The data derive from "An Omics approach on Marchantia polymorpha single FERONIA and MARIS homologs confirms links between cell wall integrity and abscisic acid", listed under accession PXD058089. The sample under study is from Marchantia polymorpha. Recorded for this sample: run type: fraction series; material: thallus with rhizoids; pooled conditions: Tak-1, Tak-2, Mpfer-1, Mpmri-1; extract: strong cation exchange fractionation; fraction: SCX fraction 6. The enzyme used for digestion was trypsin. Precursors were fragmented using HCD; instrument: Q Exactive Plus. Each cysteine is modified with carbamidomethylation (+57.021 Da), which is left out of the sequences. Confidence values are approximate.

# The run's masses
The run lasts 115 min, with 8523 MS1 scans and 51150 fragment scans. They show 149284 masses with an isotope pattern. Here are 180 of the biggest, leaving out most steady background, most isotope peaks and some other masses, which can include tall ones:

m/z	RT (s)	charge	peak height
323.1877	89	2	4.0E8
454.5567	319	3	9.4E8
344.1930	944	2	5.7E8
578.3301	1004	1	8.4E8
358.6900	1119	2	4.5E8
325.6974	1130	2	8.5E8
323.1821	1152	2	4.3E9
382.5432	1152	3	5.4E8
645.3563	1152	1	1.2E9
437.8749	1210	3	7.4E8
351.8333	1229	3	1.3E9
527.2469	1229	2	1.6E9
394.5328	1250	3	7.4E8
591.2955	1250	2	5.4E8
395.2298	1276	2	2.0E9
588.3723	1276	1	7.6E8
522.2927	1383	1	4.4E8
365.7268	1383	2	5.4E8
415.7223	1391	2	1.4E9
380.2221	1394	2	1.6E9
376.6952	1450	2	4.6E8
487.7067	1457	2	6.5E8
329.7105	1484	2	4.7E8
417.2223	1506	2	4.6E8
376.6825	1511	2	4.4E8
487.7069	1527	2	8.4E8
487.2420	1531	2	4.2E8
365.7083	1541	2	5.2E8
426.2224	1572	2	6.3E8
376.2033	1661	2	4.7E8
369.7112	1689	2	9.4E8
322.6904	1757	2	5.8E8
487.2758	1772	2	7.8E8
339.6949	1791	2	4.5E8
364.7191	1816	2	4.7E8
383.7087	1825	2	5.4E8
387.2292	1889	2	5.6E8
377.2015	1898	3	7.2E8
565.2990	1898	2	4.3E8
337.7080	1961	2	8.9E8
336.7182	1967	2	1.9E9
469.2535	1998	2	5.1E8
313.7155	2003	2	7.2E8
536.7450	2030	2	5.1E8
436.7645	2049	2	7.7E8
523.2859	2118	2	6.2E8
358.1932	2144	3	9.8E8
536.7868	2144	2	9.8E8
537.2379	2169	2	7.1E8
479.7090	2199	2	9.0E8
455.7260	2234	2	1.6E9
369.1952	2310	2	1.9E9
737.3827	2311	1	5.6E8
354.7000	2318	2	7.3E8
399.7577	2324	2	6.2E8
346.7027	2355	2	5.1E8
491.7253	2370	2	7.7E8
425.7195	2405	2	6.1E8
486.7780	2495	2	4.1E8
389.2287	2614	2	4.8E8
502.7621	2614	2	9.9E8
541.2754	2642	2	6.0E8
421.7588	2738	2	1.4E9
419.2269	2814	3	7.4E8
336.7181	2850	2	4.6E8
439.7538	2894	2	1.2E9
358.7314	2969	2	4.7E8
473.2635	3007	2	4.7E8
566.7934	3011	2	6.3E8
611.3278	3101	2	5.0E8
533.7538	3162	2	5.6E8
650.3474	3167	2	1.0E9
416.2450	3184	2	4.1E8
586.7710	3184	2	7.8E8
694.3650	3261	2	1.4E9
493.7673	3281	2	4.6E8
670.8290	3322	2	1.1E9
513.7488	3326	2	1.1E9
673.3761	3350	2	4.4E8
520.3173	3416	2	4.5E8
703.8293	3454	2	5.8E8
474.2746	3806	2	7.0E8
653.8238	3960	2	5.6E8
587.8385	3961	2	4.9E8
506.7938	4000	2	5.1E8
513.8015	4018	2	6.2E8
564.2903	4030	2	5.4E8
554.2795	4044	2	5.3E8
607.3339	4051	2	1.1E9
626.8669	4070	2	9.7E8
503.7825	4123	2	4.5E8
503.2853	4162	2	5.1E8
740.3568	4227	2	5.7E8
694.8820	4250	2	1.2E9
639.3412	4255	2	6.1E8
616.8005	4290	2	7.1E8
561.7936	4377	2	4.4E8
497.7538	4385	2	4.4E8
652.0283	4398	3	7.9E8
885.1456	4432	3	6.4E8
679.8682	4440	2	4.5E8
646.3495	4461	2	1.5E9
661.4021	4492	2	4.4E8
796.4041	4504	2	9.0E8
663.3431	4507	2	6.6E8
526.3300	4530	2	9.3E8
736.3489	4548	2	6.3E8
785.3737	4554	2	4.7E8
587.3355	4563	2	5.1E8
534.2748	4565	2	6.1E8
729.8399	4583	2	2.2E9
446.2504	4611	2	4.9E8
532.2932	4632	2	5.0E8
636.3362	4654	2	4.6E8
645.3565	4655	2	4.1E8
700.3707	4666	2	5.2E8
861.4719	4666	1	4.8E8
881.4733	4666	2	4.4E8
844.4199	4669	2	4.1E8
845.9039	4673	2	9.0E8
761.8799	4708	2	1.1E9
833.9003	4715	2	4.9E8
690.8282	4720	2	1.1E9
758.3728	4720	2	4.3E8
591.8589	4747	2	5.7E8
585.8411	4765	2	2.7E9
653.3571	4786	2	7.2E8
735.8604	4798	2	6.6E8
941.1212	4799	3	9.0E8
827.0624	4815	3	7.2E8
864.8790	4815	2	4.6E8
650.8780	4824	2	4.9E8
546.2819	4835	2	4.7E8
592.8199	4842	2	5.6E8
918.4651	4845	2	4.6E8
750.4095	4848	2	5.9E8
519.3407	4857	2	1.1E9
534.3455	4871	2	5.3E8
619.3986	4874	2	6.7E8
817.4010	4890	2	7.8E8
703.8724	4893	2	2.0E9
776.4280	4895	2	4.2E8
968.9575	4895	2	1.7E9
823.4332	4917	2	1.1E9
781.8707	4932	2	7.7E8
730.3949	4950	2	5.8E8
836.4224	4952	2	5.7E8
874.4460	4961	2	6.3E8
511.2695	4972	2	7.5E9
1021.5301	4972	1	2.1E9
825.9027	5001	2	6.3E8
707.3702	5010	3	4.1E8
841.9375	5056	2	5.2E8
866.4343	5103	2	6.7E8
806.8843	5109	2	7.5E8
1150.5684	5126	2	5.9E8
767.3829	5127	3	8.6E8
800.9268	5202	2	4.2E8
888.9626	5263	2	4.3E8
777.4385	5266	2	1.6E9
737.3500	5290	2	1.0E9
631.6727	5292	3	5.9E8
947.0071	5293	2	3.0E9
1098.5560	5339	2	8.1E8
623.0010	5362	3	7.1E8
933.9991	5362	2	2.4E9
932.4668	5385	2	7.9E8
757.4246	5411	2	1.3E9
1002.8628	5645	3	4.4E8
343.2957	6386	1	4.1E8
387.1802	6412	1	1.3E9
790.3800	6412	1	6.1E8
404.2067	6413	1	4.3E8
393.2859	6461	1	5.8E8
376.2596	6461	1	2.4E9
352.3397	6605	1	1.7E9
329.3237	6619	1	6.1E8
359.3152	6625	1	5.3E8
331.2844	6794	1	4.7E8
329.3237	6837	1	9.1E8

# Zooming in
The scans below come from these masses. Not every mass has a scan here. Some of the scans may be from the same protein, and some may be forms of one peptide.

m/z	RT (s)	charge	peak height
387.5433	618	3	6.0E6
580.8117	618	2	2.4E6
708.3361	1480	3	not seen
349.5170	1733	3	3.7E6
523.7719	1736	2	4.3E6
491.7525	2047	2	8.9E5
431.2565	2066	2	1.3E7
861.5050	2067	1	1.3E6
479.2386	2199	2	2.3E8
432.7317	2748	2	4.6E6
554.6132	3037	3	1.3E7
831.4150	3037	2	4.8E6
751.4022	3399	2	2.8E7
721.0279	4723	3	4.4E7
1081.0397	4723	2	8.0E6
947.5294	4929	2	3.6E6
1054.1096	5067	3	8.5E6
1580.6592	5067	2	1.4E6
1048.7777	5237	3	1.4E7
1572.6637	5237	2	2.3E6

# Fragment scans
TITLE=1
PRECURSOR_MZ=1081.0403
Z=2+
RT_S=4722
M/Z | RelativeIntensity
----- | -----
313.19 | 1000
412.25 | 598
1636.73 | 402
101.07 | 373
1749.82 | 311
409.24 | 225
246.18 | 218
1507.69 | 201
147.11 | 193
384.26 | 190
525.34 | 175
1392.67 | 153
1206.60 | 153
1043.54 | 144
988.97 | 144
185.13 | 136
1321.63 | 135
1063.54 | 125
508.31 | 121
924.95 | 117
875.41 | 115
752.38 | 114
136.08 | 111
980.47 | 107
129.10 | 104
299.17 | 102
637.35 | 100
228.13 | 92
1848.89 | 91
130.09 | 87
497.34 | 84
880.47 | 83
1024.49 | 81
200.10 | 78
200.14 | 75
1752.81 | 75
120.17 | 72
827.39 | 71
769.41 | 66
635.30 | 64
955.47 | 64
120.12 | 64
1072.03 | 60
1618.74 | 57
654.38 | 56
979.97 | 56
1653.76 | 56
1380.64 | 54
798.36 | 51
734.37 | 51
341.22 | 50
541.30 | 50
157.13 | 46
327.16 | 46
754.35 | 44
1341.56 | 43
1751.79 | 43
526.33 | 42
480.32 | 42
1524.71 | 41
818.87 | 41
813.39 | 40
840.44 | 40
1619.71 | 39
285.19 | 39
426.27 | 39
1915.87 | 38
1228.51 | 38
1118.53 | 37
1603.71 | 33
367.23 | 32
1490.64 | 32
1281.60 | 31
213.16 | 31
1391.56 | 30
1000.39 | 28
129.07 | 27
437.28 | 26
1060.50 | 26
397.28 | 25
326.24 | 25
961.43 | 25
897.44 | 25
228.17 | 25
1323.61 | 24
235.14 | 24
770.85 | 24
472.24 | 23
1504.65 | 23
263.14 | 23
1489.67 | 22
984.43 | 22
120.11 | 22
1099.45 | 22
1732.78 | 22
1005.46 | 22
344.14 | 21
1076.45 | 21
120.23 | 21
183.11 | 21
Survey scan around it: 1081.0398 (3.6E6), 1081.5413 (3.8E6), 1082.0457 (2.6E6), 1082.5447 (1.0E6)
Assigned peaks:
m/z 147.11: y1 +K
m/z 246.18: y2 +V
m/z 409.24: y3 +Y
m/z 508.31: y4 +V
m/z 637.35: y5 +E
m/z 752.38: y6 +D
m/z 880.47: y7 +K
m/z 1043.54: y8 +Y
m/z 1206.60: y9 +Y
m/z 1321.63: y10 +D
m/z 1392.67: y11 +A
m/z 1507.69: y12 +D
m/z 754.35: y12++
m/z 1636.73: y13 +E
m/z 818.87: y13++
m/z 1749.82: y14 +I
m/z 875.41: y14++
m/z 1848.89: y15 +V
m/z 924.95: y15++
m/z 988.97: y16++ +Q
m/z 1024.49: y17++ +A
m/z 185.13: b2 +LA
m/z 313.19: b3 +Q
m/z 412.25: b4 +V
m/z 525.34: b5 +I
m/z 654.38: b6 +E
m/z 769.41: b7 +D
m/z 840.44: b8 +A
m/z 955.47: b9 +D
m/z 1118.53: b10 +Y
m/z 1281.60: b11 +Y
m/z 1524.71: b13 +KD
m/z 1653.76: b14 +E
m/z 827.39: b14++
m/z 1752.81: b15 +V
m/z 129.10: y1-H2O
m/z 130.09: y1-NH3
m/z 228.17: y2-H2O
m/z 734.37: y6-H2O
m/z 1489.67: y12-H2O
m/z 1619.71: y13-NH3
m/z 1732.78: y14-NH3
m/z 979.97: y16-H2O++
m/z 980.47: y16-NH3++
m/z 157.13: a2
m/z 285.19: a3
m/z 384.26: a4
m/z 497.34: a5
m/z 1072.03: parent-H2O++
m/z 200.10: int AQ
m/z 200.14: int QV-CO
m/z 213.16: int VI
m/z 228.13: int QV
m/z 235.14: int VY-CO
m/z 263.14: int VY
m/z 299.17: int AQV
m/z 341.22: int QVI
m/z 344.14: int DEV
m/z 472.24: int KDEV
m/z 101.07: Imm-Q
m/z 136.08: Imm-Y
Candidates, best first:
- LAQVIEDADYYKDEVYVK: very high, 99%
Source protein: Clathrin light chain (AXG93_3661s1410, A0A176VMV7)

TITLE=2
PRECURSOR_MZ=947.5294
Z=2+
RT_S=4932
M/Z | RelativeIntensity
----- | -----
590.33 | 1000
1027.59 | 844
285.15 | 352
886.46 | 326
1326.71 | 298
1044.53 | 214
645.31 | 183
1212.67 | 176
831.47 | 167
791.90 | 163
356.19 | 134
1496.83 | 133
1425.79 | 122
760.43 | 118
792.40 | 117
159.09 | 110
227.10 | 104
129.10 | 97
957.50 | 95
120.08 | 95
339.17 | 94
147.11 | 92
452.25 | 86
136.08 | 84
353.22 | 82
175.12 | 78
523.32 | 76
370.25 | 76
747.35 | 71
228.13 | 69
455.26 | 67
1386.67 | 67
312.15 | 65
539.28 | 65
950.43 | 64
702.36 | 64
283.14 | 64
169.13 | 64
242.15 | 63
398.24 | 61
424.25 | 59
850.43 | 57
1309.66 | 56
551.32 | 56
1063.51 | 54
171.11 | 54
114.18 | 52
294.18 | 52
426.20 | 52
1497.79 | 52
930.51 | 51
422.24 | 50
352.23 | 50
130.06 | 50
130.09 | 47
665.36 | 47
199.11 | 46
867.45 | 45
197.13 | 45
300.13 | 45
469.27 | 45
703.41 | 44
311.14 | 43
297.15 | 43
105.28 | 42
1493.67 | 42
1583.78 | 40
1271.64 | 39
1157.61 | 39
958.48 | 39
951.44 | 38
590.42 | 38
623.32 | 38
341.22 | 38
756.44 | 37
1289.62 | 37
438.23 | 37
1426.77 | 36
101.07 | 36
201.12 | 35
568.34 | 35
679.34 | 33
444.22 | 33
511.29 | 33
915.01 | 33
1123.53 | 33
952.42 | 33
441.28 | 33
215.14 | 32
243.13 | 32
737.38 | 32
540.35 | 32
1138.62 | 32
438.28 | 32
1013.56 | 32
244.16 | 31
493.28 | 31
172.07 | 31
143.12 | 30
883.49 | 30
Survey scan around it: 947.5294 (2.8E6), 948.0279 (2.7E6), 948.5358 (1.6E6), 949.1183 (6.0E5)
Assigned peaks:
m/z 147.11: y1 +K
m/z 294.18: y2 +F
m/z 422.24: y4 +GA
m/z 493.28: y5 +A
m/z 590.33: y6 +P
m/z 703.41: y7 +I
m/z 760.43: y8 +G
m/z 831.47: y9 +A
m/z 1027.59: y11 +PV
m/z 1212.67: y13 +GQ
m/z 1326.71: y14 +N
m/z 1425.79: y15 +V
m/z 1496.83: y16 +A
m/z 228.13: b2 +LN
m/z 285.15: b3 +G
m/z 398.24: b4 +I
m/z 469.27: b5 +A
m/z 568.34: b6 +V
m/z 867.45: b9 +NGQ
m/z 129.10: y1-H2O
m/z 130.09: y1-NH3
m/z 1138.62: y12-NH3
m/z 452.25: b5-NH3
m/z 551.32: b6-NH3
m/z 665.36: b7-NH3
m/z 850.43: b9-NH3
m/z 370.25: a4
m/z 441.28: a5
m/z 540.35: a6
m/z 143.12: int GI-CO
m/z 169.13: int PV-CO
m/z 171.11: int GI
m/z 172.07: int NG
m/z 197.13: int PV
m/z 242.15: int GIA
m/z 297.15: int PAGA
m/z 300.13: int NGQ
m/z 341.22: int GIAV
m/z 356.19: int NGIA
m/z 444.22: int PAGAF
m/z 101.07: Imm-Q
m/z 120.08: Imm-F
Candidates, best first:
- LNGIAVNGQPVAGIPAGAFK: very high, 99%
Source protein: Peptidase A1 domain-containing protein (AXG93_1748s1190, A0A176VK84)

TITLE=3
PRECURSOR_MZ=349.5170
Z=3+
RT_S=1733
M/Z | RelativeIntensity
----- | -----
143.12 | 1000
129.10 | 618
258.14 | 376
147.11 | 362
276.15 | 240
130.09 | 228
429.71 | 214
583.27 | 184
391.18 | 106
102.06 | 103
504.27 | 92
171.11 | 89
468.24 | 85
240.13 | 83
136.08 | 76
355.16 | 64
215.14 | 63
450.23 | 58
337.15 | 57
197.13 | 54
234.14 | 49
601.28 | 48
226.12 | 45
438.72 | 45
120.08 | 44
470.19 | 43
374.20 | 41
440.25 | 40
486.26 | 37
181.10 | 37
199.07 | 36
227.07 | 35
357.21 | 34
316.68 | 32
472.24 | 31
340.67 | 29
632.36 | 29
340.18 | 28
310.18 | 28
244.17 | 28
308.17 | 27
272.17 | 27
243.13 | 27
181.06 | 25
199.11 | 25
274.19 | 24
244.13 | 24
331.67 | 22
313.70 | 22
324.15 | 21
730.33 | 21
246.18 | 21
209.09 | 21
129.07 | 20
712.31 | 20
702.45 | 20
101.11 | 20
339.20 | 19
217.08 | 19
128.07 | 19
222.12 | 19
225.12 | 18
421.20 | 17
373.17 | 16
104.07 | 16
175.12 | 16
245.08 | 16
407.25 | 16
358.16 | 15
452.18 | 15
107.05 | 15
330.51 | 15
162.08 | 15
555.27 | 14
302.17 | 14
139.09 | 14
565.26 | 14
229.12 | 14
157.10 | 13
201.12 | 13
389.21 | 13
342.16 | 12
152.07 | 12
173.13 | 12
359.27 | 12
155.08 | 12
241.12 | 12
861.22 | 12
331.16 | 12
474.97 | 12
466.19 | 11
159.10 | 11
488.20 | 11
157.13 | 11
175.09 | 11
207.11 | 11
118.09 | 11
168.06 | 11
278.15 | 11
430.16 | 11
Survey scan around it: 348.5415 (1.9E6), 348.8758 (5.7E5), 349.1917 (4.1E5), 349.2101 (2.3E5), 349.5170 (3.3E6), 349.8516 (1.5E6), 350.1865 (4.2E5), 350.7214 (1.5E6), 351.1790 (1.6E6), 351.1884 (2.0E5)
Assigned peaks:
m/z 147.11: y1 +K
m/z 276.15: y2 +E
m/z 391.18: y3 +D
m/z 504.27: y4 +I
m/z 632.36: y5 +K
m/z 316.68: y5++
m/z 374.20: y6++ +D
m/z 438.72: y7++ +E
m/z 330.51: y8+++ +L
m/z 171.11: b2 +GL
m/z 129.10: y1-H2O
m/z 130.09: y1-NH3
m/z 258.14: y2-H2O
m/z 373.17: y3-H2O
m/z 486.26: y4-H2O
m/z 308.17: y5-NH3++
m/z 429.71: y7-H2O++
m/z 143.12: a2
m/z 201.12: int ID-CO
m/z 215.14: int LE-CO
m/z 217.08: int ED-CO
m/z 225.12: int LE-H2O
m/z 227.07: int ED-H2O
m/z 229.12: int ID
m/z 243.13: int LE
m/z 244.13: int DK
m/z 245.08: int ED
m/z 357.21: int DKI
m/z 358.16: int LED
m/z 472.24: int DKID
m/z 101.11: Imm-K
m/z 102.06: Imm-E
Candidates, best first:
- GLEDKIDEK: very high, 99%
Source protein: EF-hand domain-containing protein (AXG93_4201s1330, A0A176WD80)

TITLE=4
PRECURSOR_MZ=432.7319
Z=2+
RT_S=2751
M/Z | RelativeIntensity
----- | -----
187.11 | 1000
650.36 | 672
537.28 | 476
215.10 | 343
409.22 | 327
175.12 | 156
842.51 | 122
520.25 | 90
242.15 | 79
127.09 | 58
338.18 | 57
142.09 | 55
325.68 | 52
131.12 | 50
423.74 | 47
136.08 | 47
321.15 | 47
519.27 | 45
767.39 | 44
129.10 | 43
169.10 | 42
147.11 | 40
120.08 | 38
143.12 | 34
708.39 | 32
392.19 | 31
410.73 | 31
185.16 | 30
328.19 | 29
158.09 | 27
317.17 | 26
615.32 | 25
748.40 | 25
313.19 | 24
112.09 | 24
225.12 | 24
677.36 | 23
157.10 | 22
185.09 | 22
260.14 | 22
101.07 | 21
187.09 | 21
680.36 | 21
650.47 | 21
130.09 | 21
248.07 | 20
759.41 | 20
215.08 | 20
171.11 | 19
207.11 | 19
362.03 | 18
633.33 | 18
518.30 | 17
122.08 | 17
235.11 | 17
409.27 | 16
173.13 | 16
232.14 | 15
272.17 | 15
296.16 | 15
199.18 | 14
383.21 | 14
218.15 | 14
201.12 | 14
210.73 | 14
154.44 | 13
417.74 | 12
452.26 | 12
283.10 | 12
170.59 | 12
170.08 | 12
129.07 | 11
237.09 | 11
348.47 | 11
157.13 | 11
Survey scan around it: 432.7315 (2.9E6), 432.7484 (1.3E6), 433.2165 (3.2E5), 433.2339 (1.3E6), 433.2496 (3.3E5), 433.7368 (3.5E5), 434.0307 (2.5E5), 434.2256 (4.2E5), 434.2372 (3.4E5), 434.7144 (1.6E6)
Assigned peaks:
m/z 175.12: y1 +R
m/z 338.18: y2 +Y
m/z 409.22: y3 +A
m/z 537.28: y4 +Q
m/z 650.36: y5 +L
m/z 325.68: y5++
m/z 215.10: b2 +DV
m/z 328.19: b3 +L
m/z 158.09: y1-NH3
m/z 321.15: y2-NH3
m/z 392.19: y3-NH3
m/z 519.27: y4-H2O
m/z 520.25: y4-NH3
m/z 317.17: y5-NH3++
m/z 187.11: a2
m/z 207.11: int AY-CO
m/z 235.11: int AY
m/z 242.15: int LQ
m/z 313.19: int LQA
m/z 101.07: Imm-Q
m/z 112.09: Imm-R-NH3
m/z 136.08: Imm-Y
Candidates, best first:
- DVLQAYR: very high, 99%
Source protein: EF-hand domain-containing protein (AXG93_4201s1330, A0A176WD80)

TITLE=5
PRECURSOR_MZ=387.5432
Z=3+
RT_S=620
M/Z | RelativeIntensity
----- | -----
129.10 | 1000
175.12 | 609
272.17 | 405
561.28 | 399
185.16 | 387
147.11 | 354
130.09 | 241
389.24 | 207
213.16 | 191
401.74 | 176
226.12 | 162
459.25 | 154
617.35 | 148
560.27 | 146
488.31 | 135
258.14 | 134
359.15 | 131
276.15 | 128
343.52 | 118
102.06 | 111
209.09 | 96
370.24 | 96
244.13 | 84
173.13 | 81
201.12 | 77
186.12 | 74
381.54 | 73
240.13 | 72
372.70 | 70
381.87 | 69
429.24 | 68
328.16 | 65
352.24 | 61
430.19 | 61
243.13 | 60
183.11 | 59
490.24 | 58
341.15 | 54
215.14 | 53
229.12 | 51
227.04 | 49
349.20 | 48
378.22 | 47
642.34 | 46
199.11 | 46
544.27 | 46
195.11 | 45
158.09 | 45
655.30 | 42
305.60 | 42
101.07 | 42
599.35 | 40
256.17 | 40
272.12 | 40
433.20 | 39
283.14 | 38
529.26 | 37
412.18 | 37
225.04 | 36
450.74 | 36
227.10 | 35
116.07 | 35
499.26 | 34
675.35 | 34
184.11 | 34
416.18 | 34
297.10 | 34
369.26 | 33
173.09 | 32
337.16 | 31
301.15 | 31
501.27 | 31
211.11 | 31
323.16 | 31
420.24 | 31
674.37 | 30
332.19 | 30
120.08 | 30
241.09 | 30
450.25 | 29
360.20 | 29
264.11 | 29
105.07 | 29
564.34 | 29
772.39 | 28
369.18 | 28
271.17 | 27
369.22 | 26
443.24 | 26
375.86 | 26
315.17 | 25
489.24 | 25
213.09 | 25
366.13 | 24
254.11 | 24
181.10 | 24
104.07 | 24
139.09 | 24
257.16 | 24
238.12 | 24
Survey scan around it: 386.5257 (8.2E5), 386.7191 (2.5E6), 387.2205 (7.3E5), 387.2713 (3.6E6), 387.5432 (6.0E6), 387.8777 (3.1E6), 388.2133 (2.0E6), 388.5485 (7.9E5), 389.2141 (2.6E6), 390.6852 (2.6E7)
Assigned peaks:
m/z 147.11: y1 +K
m/z 276.15: y2 +E
m/z 389.24: y3 +L
m/z 488.31: y4 +V
m/z 617.35: y5 +E
m/z 401.74: y7++ +GK
m/z 459.25: y8++ +D
m/z 349.20: y9+++ +K
m/z 244.13: b2 +DK
m/z 359.15: b3 +D
m/z 416.18: b4 +G
m/z 544.27: b5 +K
m/z 337.16: b6++ +E
m/z 772.39: b7 +V
m/z 443.24: b8++ +L
m/z 129.10: y1-H2O
m/z 130.09: y1-NH3
m/z 258.14: y2-H2O
m/z 450.25: y8-H2O++
m/z 450.74: y8-NH3++
m/z 226.12: b2-H2O
m/z 227.10: b2-NH3
m/z 341.15: b3-H2O
m/z 655.30: b6-H2O
m/z 328.16: b6-H2O++
m/z 381.54: parent-H2O+++
m/z 381.87: parent-NH3+++
m/z 301.15: int KDG
m/z 315.17: int GKE
m/z 430.19: int DGKE
m/z 102.06: Imm-E
Candidates, best first:
- DKDGKEVLEK: very high, 99%
Source protein: Clathrin light chain (AXG93_3661s1410, A0A176VMV7)

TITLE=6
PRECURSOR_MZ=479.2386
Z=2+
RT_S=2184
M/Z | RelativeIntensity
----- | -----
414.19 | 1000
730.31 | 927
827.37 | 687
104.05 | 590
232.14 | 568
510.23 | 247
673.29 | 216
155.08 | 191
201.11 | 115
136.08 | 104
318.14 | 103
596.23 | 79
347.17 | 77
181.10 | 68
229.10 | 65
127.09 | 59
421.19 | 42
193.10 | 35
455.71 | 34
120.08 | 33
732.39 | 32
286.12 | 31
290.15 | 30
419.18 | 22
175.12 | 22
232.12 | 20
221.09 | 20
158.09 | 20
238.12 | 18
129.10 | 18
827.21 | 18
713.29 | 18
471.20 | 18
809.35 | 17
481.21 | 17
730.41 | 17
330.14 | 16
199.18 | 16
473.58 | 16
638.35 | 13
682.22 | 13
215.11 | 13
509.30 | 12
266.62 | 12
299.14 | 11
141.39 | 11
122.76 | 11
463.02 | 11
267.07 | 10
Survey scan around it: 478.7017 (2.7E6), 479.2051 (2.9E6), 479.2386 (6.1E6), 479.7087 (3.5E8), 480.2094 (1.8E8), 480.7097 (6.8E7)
Assigned peaks: no ion series assigned
Candidates, best first: no peptide assigned
Several fragments fit a peptide of similar m/z: MPGYYDGR, 2+, precursor 479.71. Ions: y1 175.12, b2 229.10, y2 232.14, b3 286.12, y3 347.17, y4 510.23, y5 673.29, y6 730.31, y7 827.37

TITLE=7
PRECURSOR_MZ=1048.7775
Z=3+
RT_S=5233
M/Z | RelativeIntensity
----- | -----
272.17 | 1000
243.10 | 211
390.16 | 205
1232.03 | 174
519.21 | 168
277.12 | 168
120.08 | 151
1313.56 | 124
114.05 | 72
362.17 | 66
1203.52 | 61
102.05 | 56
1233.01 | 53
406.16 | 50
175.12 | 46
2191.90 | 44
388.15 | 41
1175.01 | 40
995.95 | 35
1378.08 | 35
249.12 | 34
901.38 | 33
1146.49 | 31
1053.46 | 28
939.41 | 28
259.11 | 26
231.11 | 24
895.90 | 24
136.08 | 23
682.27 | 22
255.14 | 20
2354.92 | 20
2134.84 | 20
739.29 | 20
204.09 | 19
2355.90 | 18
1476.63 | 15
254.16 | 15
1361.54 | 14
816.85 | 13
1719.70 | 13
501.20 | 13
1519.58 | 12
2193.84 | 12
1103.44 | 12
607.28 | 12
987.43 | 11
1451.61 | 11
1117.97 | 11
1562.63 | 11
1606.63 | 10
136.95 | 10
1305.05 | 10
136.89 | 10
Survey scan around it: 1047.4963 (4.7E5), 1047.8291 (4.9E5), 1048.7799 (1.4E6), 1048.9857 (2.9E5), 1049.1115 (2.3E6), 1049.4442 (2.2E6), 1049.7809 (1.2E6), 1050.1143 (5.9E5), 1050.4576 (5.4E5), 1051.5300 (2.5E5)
Assigned peaks:
m/z 175.12: y1 +R
m/z 272.17: y2 +P
m/z 607.28: y5 +GYD
m/z 901.38: y7 +YM
m/z 1103.44: y9 +SD
m/z 1476.63: y12 +PFE
m/z 816.85: y13++ +R
m/z 895.90: y15++ +GT
m/z 939.41: y16++ +S
m/z 995.95: y17++ +L
m/z 1053.46: y18++ +D
m/z 1117.97: y19++ +E
m/z 1146.49: y20++ +G
m/z 1175.01: y21++ +G
m/z 1203.52: y22++ +G
m/z 1232.03: y23++ +G
m/z 1313.56: y24++ +Y
m/z 1378.08: y25++ +E
m/z 1451.61: y26++ +F
m/z 114.05: b1 +[Acetyl]-A
m/z 243.10: b2 +E
m/z 390.16: b3 +F
m/z 519.21: b4 +E
m/z 682.27: b5 +Y
m/z 739.29: b6 +G
m/z 254.16: y2-H2O
m/z 255.14: y2-NH3
m/z 1361.54: y11-H2O
m/z 987.43: y17-NH3++
m/z 1305.05: y24-NH3++
m/z 501.20: b4-H2O
m/z 362.17: a3
m/z 249.12: int EF-CO
m/z 259.11: int EF-H2O
m/z 277.12: int EF
m/z 388.15: int EFE-H2O
m/z 406.16: int EFE
m/z 102.05: Imm-E
m/z 120.08: Imm-F
m/z 136.08: Imm-Y
Candidates, best first:
- [Acetyl]-AEFEYGGGGEDLSGTRPFESDYMGYDPR: very high, 99%
Source protein: Clathrin light chain (AXG93_3661s1410, A0A176VMV7)

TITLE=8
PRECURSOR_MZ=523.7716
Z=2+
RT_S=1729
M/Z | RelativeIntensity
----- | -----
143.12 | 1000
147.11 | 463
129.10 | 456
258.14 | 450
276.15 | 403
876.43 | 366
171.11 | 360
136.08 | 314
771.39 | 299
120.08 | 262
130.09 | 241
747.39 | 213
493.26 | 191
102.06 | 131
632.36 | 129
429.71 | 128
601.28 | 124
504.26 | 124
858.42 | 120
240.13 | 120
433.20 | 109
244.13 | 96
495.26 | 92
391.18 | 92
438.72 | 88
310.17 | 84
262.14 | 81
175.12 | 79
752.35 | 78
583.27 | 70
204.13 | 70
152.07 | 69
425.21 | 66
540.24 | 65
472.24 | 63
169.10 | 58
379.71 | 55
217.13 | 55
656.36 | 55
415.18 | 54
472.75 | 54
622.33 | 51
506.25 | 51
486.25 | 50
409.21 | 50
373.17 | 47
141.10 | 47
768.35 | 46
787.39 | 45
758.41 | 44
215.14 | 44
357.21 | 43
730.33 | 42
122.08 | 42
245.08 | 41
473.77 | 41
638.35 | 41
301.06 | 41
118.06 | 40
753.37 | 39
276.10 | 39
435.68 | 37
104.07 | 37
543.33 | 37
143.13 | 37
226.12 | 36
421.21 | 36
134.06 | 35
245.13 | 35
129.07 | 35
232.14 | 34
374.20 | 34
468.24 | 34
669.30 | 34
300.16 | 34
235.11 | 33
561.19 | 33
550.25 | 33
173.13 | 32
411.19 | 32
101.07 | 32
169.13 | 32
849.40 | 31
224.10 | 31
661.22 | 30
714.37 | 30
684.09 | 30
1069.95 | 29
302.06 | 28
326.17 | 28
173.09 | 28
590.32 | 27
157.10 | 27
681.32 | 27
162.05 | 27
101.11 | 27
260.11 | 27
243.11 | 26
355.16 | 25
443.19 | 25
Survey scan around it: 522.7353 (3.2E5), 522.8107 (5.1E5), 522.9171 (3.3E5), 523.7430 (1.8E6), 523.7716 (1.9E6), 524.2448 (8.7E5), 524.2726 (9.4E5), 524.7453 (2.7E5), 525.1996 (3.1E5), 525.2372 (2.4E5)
The same neutral mass as scan 3, in a different charge state and at about the same time. Shared peaks include that scan's b2, y1, y2, y3, y4, y5, y6++ and y7++.
Assigned peaks:
m/z 147.11: y1 +K
m/z 276.15: y2 +E
m/z 391.18: y3 +D
m/z 504.26: y4 +I
m/z 632.36: y5 +K
m/z 747.39: y6 +D
m/z 374.20: y6++
m/z 876.43: y7 +E
m/z 438.72: y7++
m/z 495.26: y8++ +L
m/z 171.11: b2 +GL
m/z 300.16: b3 +E
m/z 415.18: b4 +D
m/z 656.36: b6 +KI
m/z 771.39: b7 +D
m/z 129.10: y1-H2O
m/z 130.09: y1-NH3
m/z 258.14: y2-H2O
m/z 373.17: y3-H2O
m/z 486.25: y4-H2O
m/z 858.42: y7-H2O
m/z 429.71: y7-H2O++
m/z 638.35: b6-H2O
m/z 753.37: b7-H2O
m/z 143.12: a2
m/z 244.13: int DK
m/z 245.08: int ED
m/z 357.21: int DKI
m/z 472.24: int DKID
m/z 101.11: Imm-K
m/z 102.06: Imm-E
Candidates, best first:
- GLEDKIDEK: very high, 99%
Source protein: EF-hand domain-containing protein (AXG93_4201s1330, A0A176WD80)

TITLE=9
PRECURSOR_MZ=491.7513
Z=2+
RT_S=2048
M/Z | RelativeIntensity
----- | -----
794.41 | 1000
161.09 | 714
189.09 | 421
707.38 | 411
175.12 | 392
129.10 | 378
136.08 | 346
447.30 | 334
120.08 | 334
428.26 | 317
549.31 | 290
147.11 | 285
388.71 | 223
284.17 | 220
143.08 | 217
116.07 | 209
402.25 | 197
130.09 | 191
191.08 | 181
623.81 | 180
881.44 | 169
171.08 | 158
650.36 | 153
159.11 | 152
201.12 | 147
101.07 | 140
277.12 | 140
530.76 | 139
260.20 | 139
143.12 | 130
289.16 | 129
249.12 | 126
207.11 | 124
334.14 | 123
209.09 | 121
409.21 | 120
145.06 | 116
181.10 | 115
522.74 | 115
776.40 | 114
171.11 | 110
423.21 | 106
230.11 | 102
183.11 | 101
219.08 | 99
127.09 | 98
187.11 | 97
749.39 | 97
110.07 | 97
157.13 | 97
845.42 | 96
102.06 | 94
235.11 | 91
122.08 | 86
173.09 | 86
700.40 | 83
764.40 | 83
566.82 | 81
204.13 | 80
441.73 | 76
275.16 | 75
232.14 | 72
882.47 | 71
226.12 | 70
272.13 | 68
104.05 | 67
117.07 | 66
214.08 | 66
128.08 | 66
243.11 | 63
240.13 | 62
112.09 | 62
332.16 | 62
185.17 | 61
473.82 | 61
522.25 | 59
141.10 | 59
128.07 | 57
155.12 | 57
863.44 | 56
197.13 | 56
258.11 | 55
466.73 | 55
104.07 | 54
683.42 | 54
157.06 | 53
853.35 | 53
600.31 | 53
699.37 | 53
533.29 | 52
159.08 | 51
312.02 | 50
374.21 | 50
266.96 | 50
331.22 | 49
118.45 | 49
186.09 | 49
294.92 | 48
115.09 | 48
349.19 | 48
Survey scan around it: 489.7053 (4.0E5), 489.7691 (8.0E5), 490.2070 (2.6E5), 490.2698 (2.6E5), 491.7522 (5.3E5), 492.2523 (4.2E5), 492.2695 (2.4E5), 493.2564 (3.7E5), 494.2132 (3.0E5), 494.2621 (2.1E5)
Assigned peaks:
m/z 175.12: y1 +R
m/z 289.16: y2 +N
m/z 402.25: y3 +L
m/z 549.31: y4 +F
m/z 275.16: y4++
m/z 650.36: y5 +T
m/z 707.38: y6 +G
m/z 794.41: y7 +S
m/z 881.44: y8 +S
m/z 189.09: b2 +TS
m/z 272.13: y2-NH3
m/z 776.40: y7-H2O
m/z 388.71: y7-H2O++
m/z 863.44: y8-H2O
m/z 171.08: b2-H2O
m/z 258.11: b3-H2O
m/z 161.09: a2
m/z 112.09: Imm-R-NH3
m/z 120.08: Imm-F
Candidates, best first:
- TSSGTFLNR: very high, 99%
Source protein: procollagen-proline 4-dioxygenase (AXG93_1028s1110, A0A176W8X4)

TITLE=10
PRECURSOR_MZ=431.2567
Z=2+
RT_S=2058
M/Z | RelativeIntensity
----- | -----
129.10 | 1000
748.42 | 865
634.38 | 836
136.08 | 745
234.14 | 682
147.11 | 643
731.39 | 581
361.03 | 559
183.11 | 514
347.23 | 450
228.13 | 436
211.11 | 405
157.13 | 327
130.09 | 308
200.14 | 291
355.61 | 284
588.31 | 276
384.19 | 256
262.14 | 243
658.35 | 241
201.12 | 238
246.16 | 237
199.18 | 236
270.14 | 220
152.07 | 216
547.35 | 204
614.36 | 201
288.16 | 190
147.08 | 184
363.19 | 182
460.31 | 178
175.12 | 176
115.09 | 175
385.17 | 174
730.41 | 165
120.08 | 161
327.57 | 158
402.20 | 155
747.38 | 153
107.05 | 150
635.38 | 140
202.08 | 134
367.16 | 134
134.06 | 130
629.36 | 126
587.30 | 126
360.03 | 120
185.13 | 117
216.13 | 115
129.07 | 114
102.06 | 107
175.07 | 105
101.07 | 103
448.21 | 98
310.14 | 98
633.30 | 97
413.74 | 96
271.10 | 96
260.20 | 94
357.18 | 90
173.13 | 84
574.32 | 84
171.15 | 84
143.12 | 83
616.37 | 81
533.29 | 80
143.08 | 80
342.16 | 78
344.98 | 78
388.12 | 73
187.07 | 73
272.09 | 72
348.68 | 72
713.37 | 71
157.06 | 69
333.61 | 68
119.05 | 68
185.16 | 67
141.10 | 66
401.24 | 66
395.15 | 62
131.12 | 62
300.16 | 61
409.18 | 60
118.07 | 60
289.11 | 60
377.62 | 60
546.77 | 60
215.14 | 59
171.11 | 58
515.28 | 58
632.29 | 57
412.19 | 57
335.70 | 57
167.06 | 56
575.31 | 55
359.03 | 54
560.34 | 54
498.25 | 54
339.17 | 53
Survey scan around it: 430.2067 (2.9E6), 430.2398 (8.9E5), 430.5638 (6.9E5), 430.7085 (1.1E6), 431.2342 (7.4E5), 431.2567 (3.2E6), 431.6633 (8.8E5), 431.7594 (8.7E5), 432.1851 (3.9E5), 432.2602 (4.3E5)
Assigned peaks:
m/z 147.11: y1 +K
m/z 234.14: y2 +S
m/z 347.23: y3 +I
m/z 460.31: y4 +I
m/z 547.35: y5 +S
m/z 634.38: y6 +S
m/z 748.42: y7 +N
m/z 228.13: b2 +LN
m/z 402.20: b4 +SS
m/z 515.28: b5 +I
m/z 129.10: y1-H2O
m/z 130.09: y1-NH3
m/z 216.13: y2-H2O
m/z 616.37: y6-H2O
m/z 730.41: y7-H2O
m/z 731.39: y7-NH3
m/z 211.11: b2-NH3
m/z 384.19: b4-H2O
m/z 385.17: b4-NH3
m/z 498.25: b5-NH3
m/z 200.14: a2
m/z 270.14: int SSI-H2O
m/z 271.10: int NSS-H2O
m/z 288.16: int SSI
m/z 289.11: int NSS
m/z 401.24: int SSII
Candidates, best first:
- LNSSIISK: very high, 99%
Source protein: Uncharacterized protein (AXG93_4193s1450, A0A176W3Z4)

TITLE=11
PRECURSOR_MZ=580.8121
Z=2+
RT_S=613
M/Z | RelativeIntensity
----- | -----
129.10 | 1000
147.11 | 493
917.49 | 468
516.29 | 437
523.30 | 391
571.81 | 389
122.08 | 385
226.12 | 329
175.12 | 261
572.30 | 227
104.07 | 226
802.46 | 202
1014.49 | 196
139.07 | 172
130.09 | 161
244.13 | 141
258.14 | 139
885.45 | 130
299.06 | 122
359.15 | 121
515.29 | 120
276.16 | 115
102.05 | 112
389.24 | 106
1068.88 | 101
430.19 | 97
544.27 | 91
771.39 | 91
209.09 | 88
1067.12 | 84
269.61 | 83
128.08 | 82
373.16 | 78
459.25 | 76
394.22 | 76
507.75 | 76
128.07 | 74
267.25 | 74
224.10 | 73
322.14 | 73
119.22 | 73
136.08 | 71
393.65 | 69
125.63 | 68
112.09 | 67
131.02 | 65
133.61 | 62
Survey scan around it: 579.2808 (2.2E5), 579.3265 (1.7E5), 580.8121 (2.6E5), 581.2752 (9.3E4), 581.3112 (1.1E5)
The same neutral mass as scan 5, in a different charge state and at about the same time. Shared peaks include scan 5's b2, b3, b5, y1, y2, y3 and y8++.
Assigned peaks:
m/z 147.11: y1 +K
m/z 276.16: y2 +E
m/z 389.24: y3 +L
m/z 802.46: y7
m/z 917.49: y8 +D
m/z 459.25: y8++
m/z 523.30: y9++ +K
m/z 244.13: b2 +DK
m/z 359.15: b3 +D
m/z 544.27: b5 +GK
m/z 885.45: b8 +EVL
m/z 507.75: b9++ +E
m/z 129.10: y1-H2O
m/z 130.09: y1-NH3
m/z 258.14: y2-H2O
m/z 226.12: b2-H2O
m/z 571.81: parent-H2O++
m/z 572.30: parent-NH3++
m/z 430.19: int DGKE
m/z 102.05: Imm-E
Candidates, best first:
- DKDGKEVLEK: very high, 99%
Source protein: Clathrin light chain (AXG93_3661s1410, A0A176VMV7)

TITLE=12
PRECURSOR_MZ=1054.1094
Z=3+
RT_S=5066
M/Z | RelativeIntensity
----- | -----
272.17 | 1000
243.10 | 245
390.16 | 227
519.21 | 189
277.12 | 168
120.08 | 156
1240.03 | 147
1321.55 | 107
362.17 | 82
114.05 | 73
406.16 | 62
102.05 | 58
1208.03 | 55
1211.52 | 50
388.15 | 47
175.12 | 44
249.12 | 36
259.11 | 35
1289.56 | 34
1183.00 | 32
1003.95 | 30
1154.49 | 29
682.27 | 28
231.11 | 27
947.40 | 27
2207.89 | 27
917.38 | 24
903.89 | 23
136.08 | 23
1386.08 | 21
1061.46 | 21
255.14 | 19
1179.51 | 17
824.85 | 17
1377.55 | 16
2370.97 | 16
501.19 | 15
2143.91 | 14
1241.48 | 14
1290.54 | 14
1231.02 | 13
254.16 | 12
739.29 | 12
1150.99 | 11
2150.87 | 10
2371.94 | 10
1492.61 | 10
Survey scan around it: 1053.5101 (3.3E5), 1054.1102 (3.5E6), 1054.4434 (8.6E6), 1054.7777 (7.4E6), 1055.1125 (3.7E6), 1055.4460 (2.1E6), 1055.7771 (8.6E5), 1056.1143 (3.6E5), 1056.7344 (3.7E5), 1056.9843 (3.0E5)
Against scan 7, the neutral mass is about 16.00 Da heavier. The peaks in common include that scan's b1, b2, b3, b4, b5, b6, y1 and y2. Shifted by that mass, divided by the ion's charge: that scan's y7 to 917.38, y12 to 1492.61, y13++ to 824.85, y15++ to 903.89, y16++ to 947.40.
Assigned peaks:
m/z 175.12: y1 +R
m/z 272.17: y2 +P
m/z 917.38: y7
m/z 1492.61: y12
m/z 824.85: y13++ +R
m/z 903.89: y15++ +GT
m/z 947.40: y16++ +S
m/z 1003.95: y17++ +L
m/z 1061.46: y18++ +D
m/z 1154.49: y20++ +GE
m/z 1183.00: y21++ +G
m/z 1211.52: y22++ +G
m/z 1240.03: y23++ +G
m/z 1321.55: y24++ +Y
m/z 1386.08: y25++ +E
m/z 114.05: b1 +[Acetyl]-A
m/z 243.10: b2 +E
m/z 390.16: b3 +F
m/z 519.21: b4 +E
m/z 682.27: b5 +Y
m/z 739.29: b6 +G
m/z 254.16: y2-H2O
m/z 255.14: y2-NH3
m/z 1179.51: y22-CH4SO++
m/z 1208.03: y23-CH4SO++
m/z 1231.02: y23-H2O++
m/z 1289.56: y24-CH4SO++
m/z 501.19: b4-H2O
m/z 362.17: a3
m/z 249.12: int EF-CO
m/z 259.11: int EF-H2O
m/z 277.12: int EF
m/z 388.15: int EFE-H2O
m/z 406.16: int EFE
m/z 102.05: Imm-E
m/z 120.08: Imm-F
m/z 136.08: Imm-Y
Candidates, best first:
- [Acetyl]-AEFEYGGGGEDLSGTRPFESDYM[Oxidation]GYDPR: very high, 99%
Source protein: Clathrin light chain (AXG93_3661s1410, A0A176VMV7)

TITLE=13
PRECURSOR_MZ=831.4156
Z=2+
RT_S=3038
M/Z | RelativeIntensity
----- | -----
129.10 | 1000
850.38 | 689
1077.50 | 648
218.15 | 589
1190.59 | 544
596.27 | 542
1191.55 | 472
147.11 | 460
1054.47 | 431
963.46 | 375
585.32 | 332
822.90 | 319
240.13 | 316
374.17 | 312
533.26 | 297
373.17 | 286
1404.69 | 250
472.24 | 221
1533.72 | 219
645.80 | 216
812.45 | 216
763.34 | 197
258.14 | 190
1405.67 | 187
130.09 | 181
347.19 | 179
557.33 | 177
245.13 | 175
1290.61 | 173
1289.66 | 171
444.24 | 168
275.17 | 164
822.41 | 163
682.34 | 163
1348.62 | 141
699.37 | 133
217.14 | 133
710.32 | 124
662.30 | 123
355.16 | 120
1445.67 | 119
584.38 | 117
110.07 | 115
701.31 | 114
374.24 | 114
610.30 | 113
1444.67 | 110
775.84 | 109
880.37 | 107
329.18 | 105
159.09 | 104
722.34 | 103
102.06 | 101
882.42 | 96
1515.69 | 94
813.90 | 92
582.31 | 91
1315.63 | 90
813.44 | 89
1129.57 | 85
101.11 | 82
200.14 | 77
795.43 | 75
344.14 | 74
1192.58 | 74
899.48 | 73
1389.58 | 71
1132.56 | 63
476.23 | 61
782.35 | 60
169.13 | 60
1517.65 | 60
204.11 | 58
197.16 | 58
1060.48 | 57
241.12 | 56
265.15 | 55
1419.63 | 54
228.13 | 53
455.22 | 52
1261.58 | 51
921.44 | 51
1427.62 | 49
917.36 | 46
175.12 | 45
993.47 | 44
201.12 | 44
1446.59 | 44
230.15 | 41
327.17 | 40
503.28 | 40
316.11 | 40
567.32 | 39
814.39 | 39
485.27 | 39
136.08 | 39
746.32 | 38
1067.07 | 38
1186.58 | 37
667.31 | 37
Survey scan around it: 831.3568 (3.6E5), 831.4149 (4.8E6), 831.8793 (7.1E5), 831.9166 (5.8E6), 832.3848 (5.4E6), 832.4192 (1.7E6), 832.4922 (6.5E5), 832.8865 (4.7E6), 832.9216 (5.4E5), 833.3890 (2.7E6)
Assigned peaks:
m/z 147.11: y1 +K
m/z 218.15: y2 +A
m/z 347.19: y3 +E
m/z 476.23: y4 +E
m/z 533.26: y5 +G
m/z 662.30: y6 +E
m/z 763.34: y7 +T
m/z 850.38: y8 +S
m/z 963.46: y9 +L
m/z 1077.50: y10 +N
m/z 1190.59: y11 +L
m/z 1289.66: y12 +V
m/z 1404.69: y13 +D
m/z 1533.72: y14 +E
m/z 258.14: b2 +KE
m/z 373.17: b3 +D
m/z 472.24: b4 +V
m/z 585.32: b5 +L
m/z 699.37: b6 +N
m/z 812.45: b7 +L
m/z 899.48: b8 +S
m/z 1129.57: b10 +TE
m/z 1186.58: b11 +G
m/z 1315.63: b12 +E
m/z 1444.67: b13 +E
m/z 129.10: y1-H2O
m/z 130.09: y1-NH3
m/z 200.14: y2-H2O
m/z 201.12: y2-NH3
m/z 329.18: y3-H2O
m/z 746.32: y7-NH3
m/z 1060.48: y10-NH3
m/z 240.13: b2-H2O
m/z 241.12: b2-NH3
m/z 355.16: b3-H2O
m/z 455.22: b4-NH3
m/z 567.32: b5-H2O
m/z 682.34: b6-NH3
m/z 795.43: b7-NH3
m/z 101.11: a1
m/z 230.15: a2
m/z 444.24: a4
m/z 557.33: a5
m/z 822.41: parent-H2O++
m/z 822.90: parent-NH3++
m/z 228.13: int LN
m/z 316.11: int EGE
m/z 344.14: int EDV
m/z 102.06: Imm-E
m/z 1445.67: b13 isotope
Candidates, best first:
- KEDVLNLSTEGEEAK: very high, 99%
Source protein: EF-hand domain-containing protein (AXG93_4201s1330, A0A176WD80)
Probably mixed in: LMEVHGDYSEEVGAK, 2+, precursor 832.38. Ions: b2 245.13, y3 275.17, b3 374.17, y4 374.24, y5 503.28, b5 610.30, b7 782.35, y8 882.42, y10 1054.47, y13 1419.63, b14 1517.65

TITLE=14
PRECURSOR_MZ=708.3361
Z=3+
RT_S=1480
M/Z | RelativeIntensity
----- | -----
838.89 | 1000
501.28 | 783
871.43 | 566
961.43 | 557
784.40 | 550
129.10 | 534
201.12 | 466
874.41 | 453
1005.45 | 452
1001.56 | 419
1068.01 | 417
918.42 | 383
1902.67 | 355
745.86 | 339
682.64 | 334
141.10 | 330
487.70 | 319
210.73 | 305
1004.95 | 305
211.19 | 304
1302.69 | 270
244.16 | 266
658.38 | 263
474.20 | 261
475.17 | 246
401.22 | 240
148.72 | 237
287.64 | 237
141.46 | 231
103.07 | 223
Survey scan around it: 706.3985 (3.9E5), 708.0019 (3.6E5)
Assigned peaks:
m/z 401.22: y3 +PER
m/z 784.40: y7
m/z 871.43: y8 +S
m/z 745.86: y14++
m/z 838.89: y16++ +GE
m/z 874.41: y17++ +A
m/z 961.43: y19++ +SS
m/z 1004.95: y20++ +S
m/z 201.12: b2 +LS
m/z 1005.45: y20++ isotope
Candidates, best first:
- LSSSAGETSSDTKSPSAQPER as its M+1 isotope: high, 90%
Source protein: Uncharacterized protein (AXG93_4193s1450, A0A176W3Z4)

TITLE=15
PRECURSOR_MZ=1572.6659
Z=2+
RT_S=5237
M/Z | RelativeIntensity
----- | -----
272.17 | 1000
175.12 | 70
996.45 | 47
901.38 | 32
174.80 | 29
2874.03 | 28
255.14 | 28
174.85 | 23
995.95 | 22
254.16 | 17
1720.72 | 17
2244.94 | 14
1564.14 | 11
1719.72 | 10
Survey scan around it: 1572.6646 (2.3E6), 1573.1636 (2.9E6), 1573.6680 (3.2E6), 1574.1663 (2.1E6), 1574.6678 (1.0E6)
The same neutral mass as scan 7, at another charge and at about the same time. Recurring here: that scan's y1, y2, y7 and y17++.
Assigned peaks:
m/z 175.12: y1 +R
m/z 272.17: y2 +P
m/z 901.38: y7
m/z 995.95: y17++
m/z 254.16: y2-H2O
m/z 255.14: y2-NH3
m/z 1564.14: parent-NH3++
m/z 996.45: y17++ isotope
Candidates, best first:
- [Acetyl]-AEFEYGGGGEDLSGTRPFESDYMGYDPR: low, 60%
- another sequence or form: low, 40%
Source protein: Clathrin light chain (AXG93_3661s1410, A0A176VMV7), if the peptide is right

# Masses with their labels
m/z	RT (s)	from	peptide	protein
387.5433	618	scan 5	DKDGKEVLEK	Clathrin light chain (A0A176VMV7)
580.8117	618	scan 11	DKDGKEVLEK	Clathrin light chain (A0A176VMV7)
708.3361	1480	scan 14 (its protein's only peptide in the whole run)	LSSSAGETSSDTKSPSAQPER as its M+1 isotope	Uncharacterized protein (A0A176W3Z4) (rests on one peptide)
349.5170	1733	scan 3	GLEDKIDEK	EF-hand domain-containing protein (A0A176WD80)
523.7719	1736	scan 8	GLEDKIDEK	EF-hand domain-containing protein (A0A176WD80)
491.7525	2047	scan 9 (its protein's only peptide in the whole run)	TSSGTFLNR	procollagen-proline 4-dioxygenase (A0A176W8X4) (rests on one peptide)
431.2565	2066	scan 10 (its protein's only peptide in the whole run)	LNSSIISK	Uncharacterized protein (A0A176W3Z4) (rests on one peptide)
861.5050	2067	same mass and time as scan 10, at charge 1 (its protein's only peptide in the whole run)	LNSSIISK	Uncharacterized protein (A0A176W3Z4) (rests on one peptide)
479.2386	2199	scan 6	unknown	-
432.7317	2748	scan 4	DVLQAYR	EF-hand domain-containing protein (A0A176WD80)
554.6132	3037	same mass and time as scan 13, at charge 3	KEDVLNLSTEGEEAK	EF-hand domain-containing protein (A0A176WD80)
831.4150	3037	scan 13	KEDVLNLSTEGEEAK	EF-hand domain-containing protein (A0A176WD80)
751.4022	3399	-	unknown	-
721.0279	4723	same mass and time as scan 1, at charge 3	LAQVIEDADYYKDEVYVK	Clathrin light chain (A0A176VMV7)
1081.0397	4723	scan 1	LAQVIEDADYYKDEVYVK	Clathrin light chain (A0A176VMV7)
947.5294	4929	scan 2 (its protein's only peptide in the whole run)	LNGIAVNGQPVAGIPAGAFK	Peptidase A1 domain-containing protein (A0A176VK84) (rests on one peptide)
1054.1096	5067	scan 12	[Acetyl]-AEFEYGGGGEDLSGTRPFESDYM[Oxidation]GYDPR	Clathrin light chain (A0A176VMV7)
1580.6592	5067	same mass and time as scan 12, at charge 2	[Acetyl]-AEFEYGGGGEDLSGTRPFESDYM[Oxidation]GYDPR	Clathrin light chain (A0A176VMV7)
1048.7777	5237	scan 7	[Acetyl]-AEFEYGGGGEDLSGTRPFESDYMGYDPR	Clathrin light chain (A0A176VMV7)
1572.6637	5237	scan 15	[Acetyl]-AEFEYGGGGEDLSGTRPFESDYMGYDPR (uncertain)	Clathrin light chain (A0A176VMV7), if the peptide is right

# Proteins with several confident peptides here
- Scans 1, 5, 7, 11 and 12: 3 peptides of Clathrin light chain (AXG93_3661s1410, A0A176VMV7). These scans cover residues 2-29, 186-203 and 324-333 of its 388 residues. Scan 15 may belong here too.
- Scans 3, 4, 8 and 13: 3 peptides of EF-hand domain-containing protein (AXG93_4201s1330, A0A176WD80). These scans cover residues 1166-1180, 1214-1222 and 1233-1239 of its 1302 residues.
- Scans 10 and 14: 2 peptides of Uncharacterized protein (AXG93_4193s1450, A0A176W3Z4). These scans cover residues 149-177 of its 306 residues.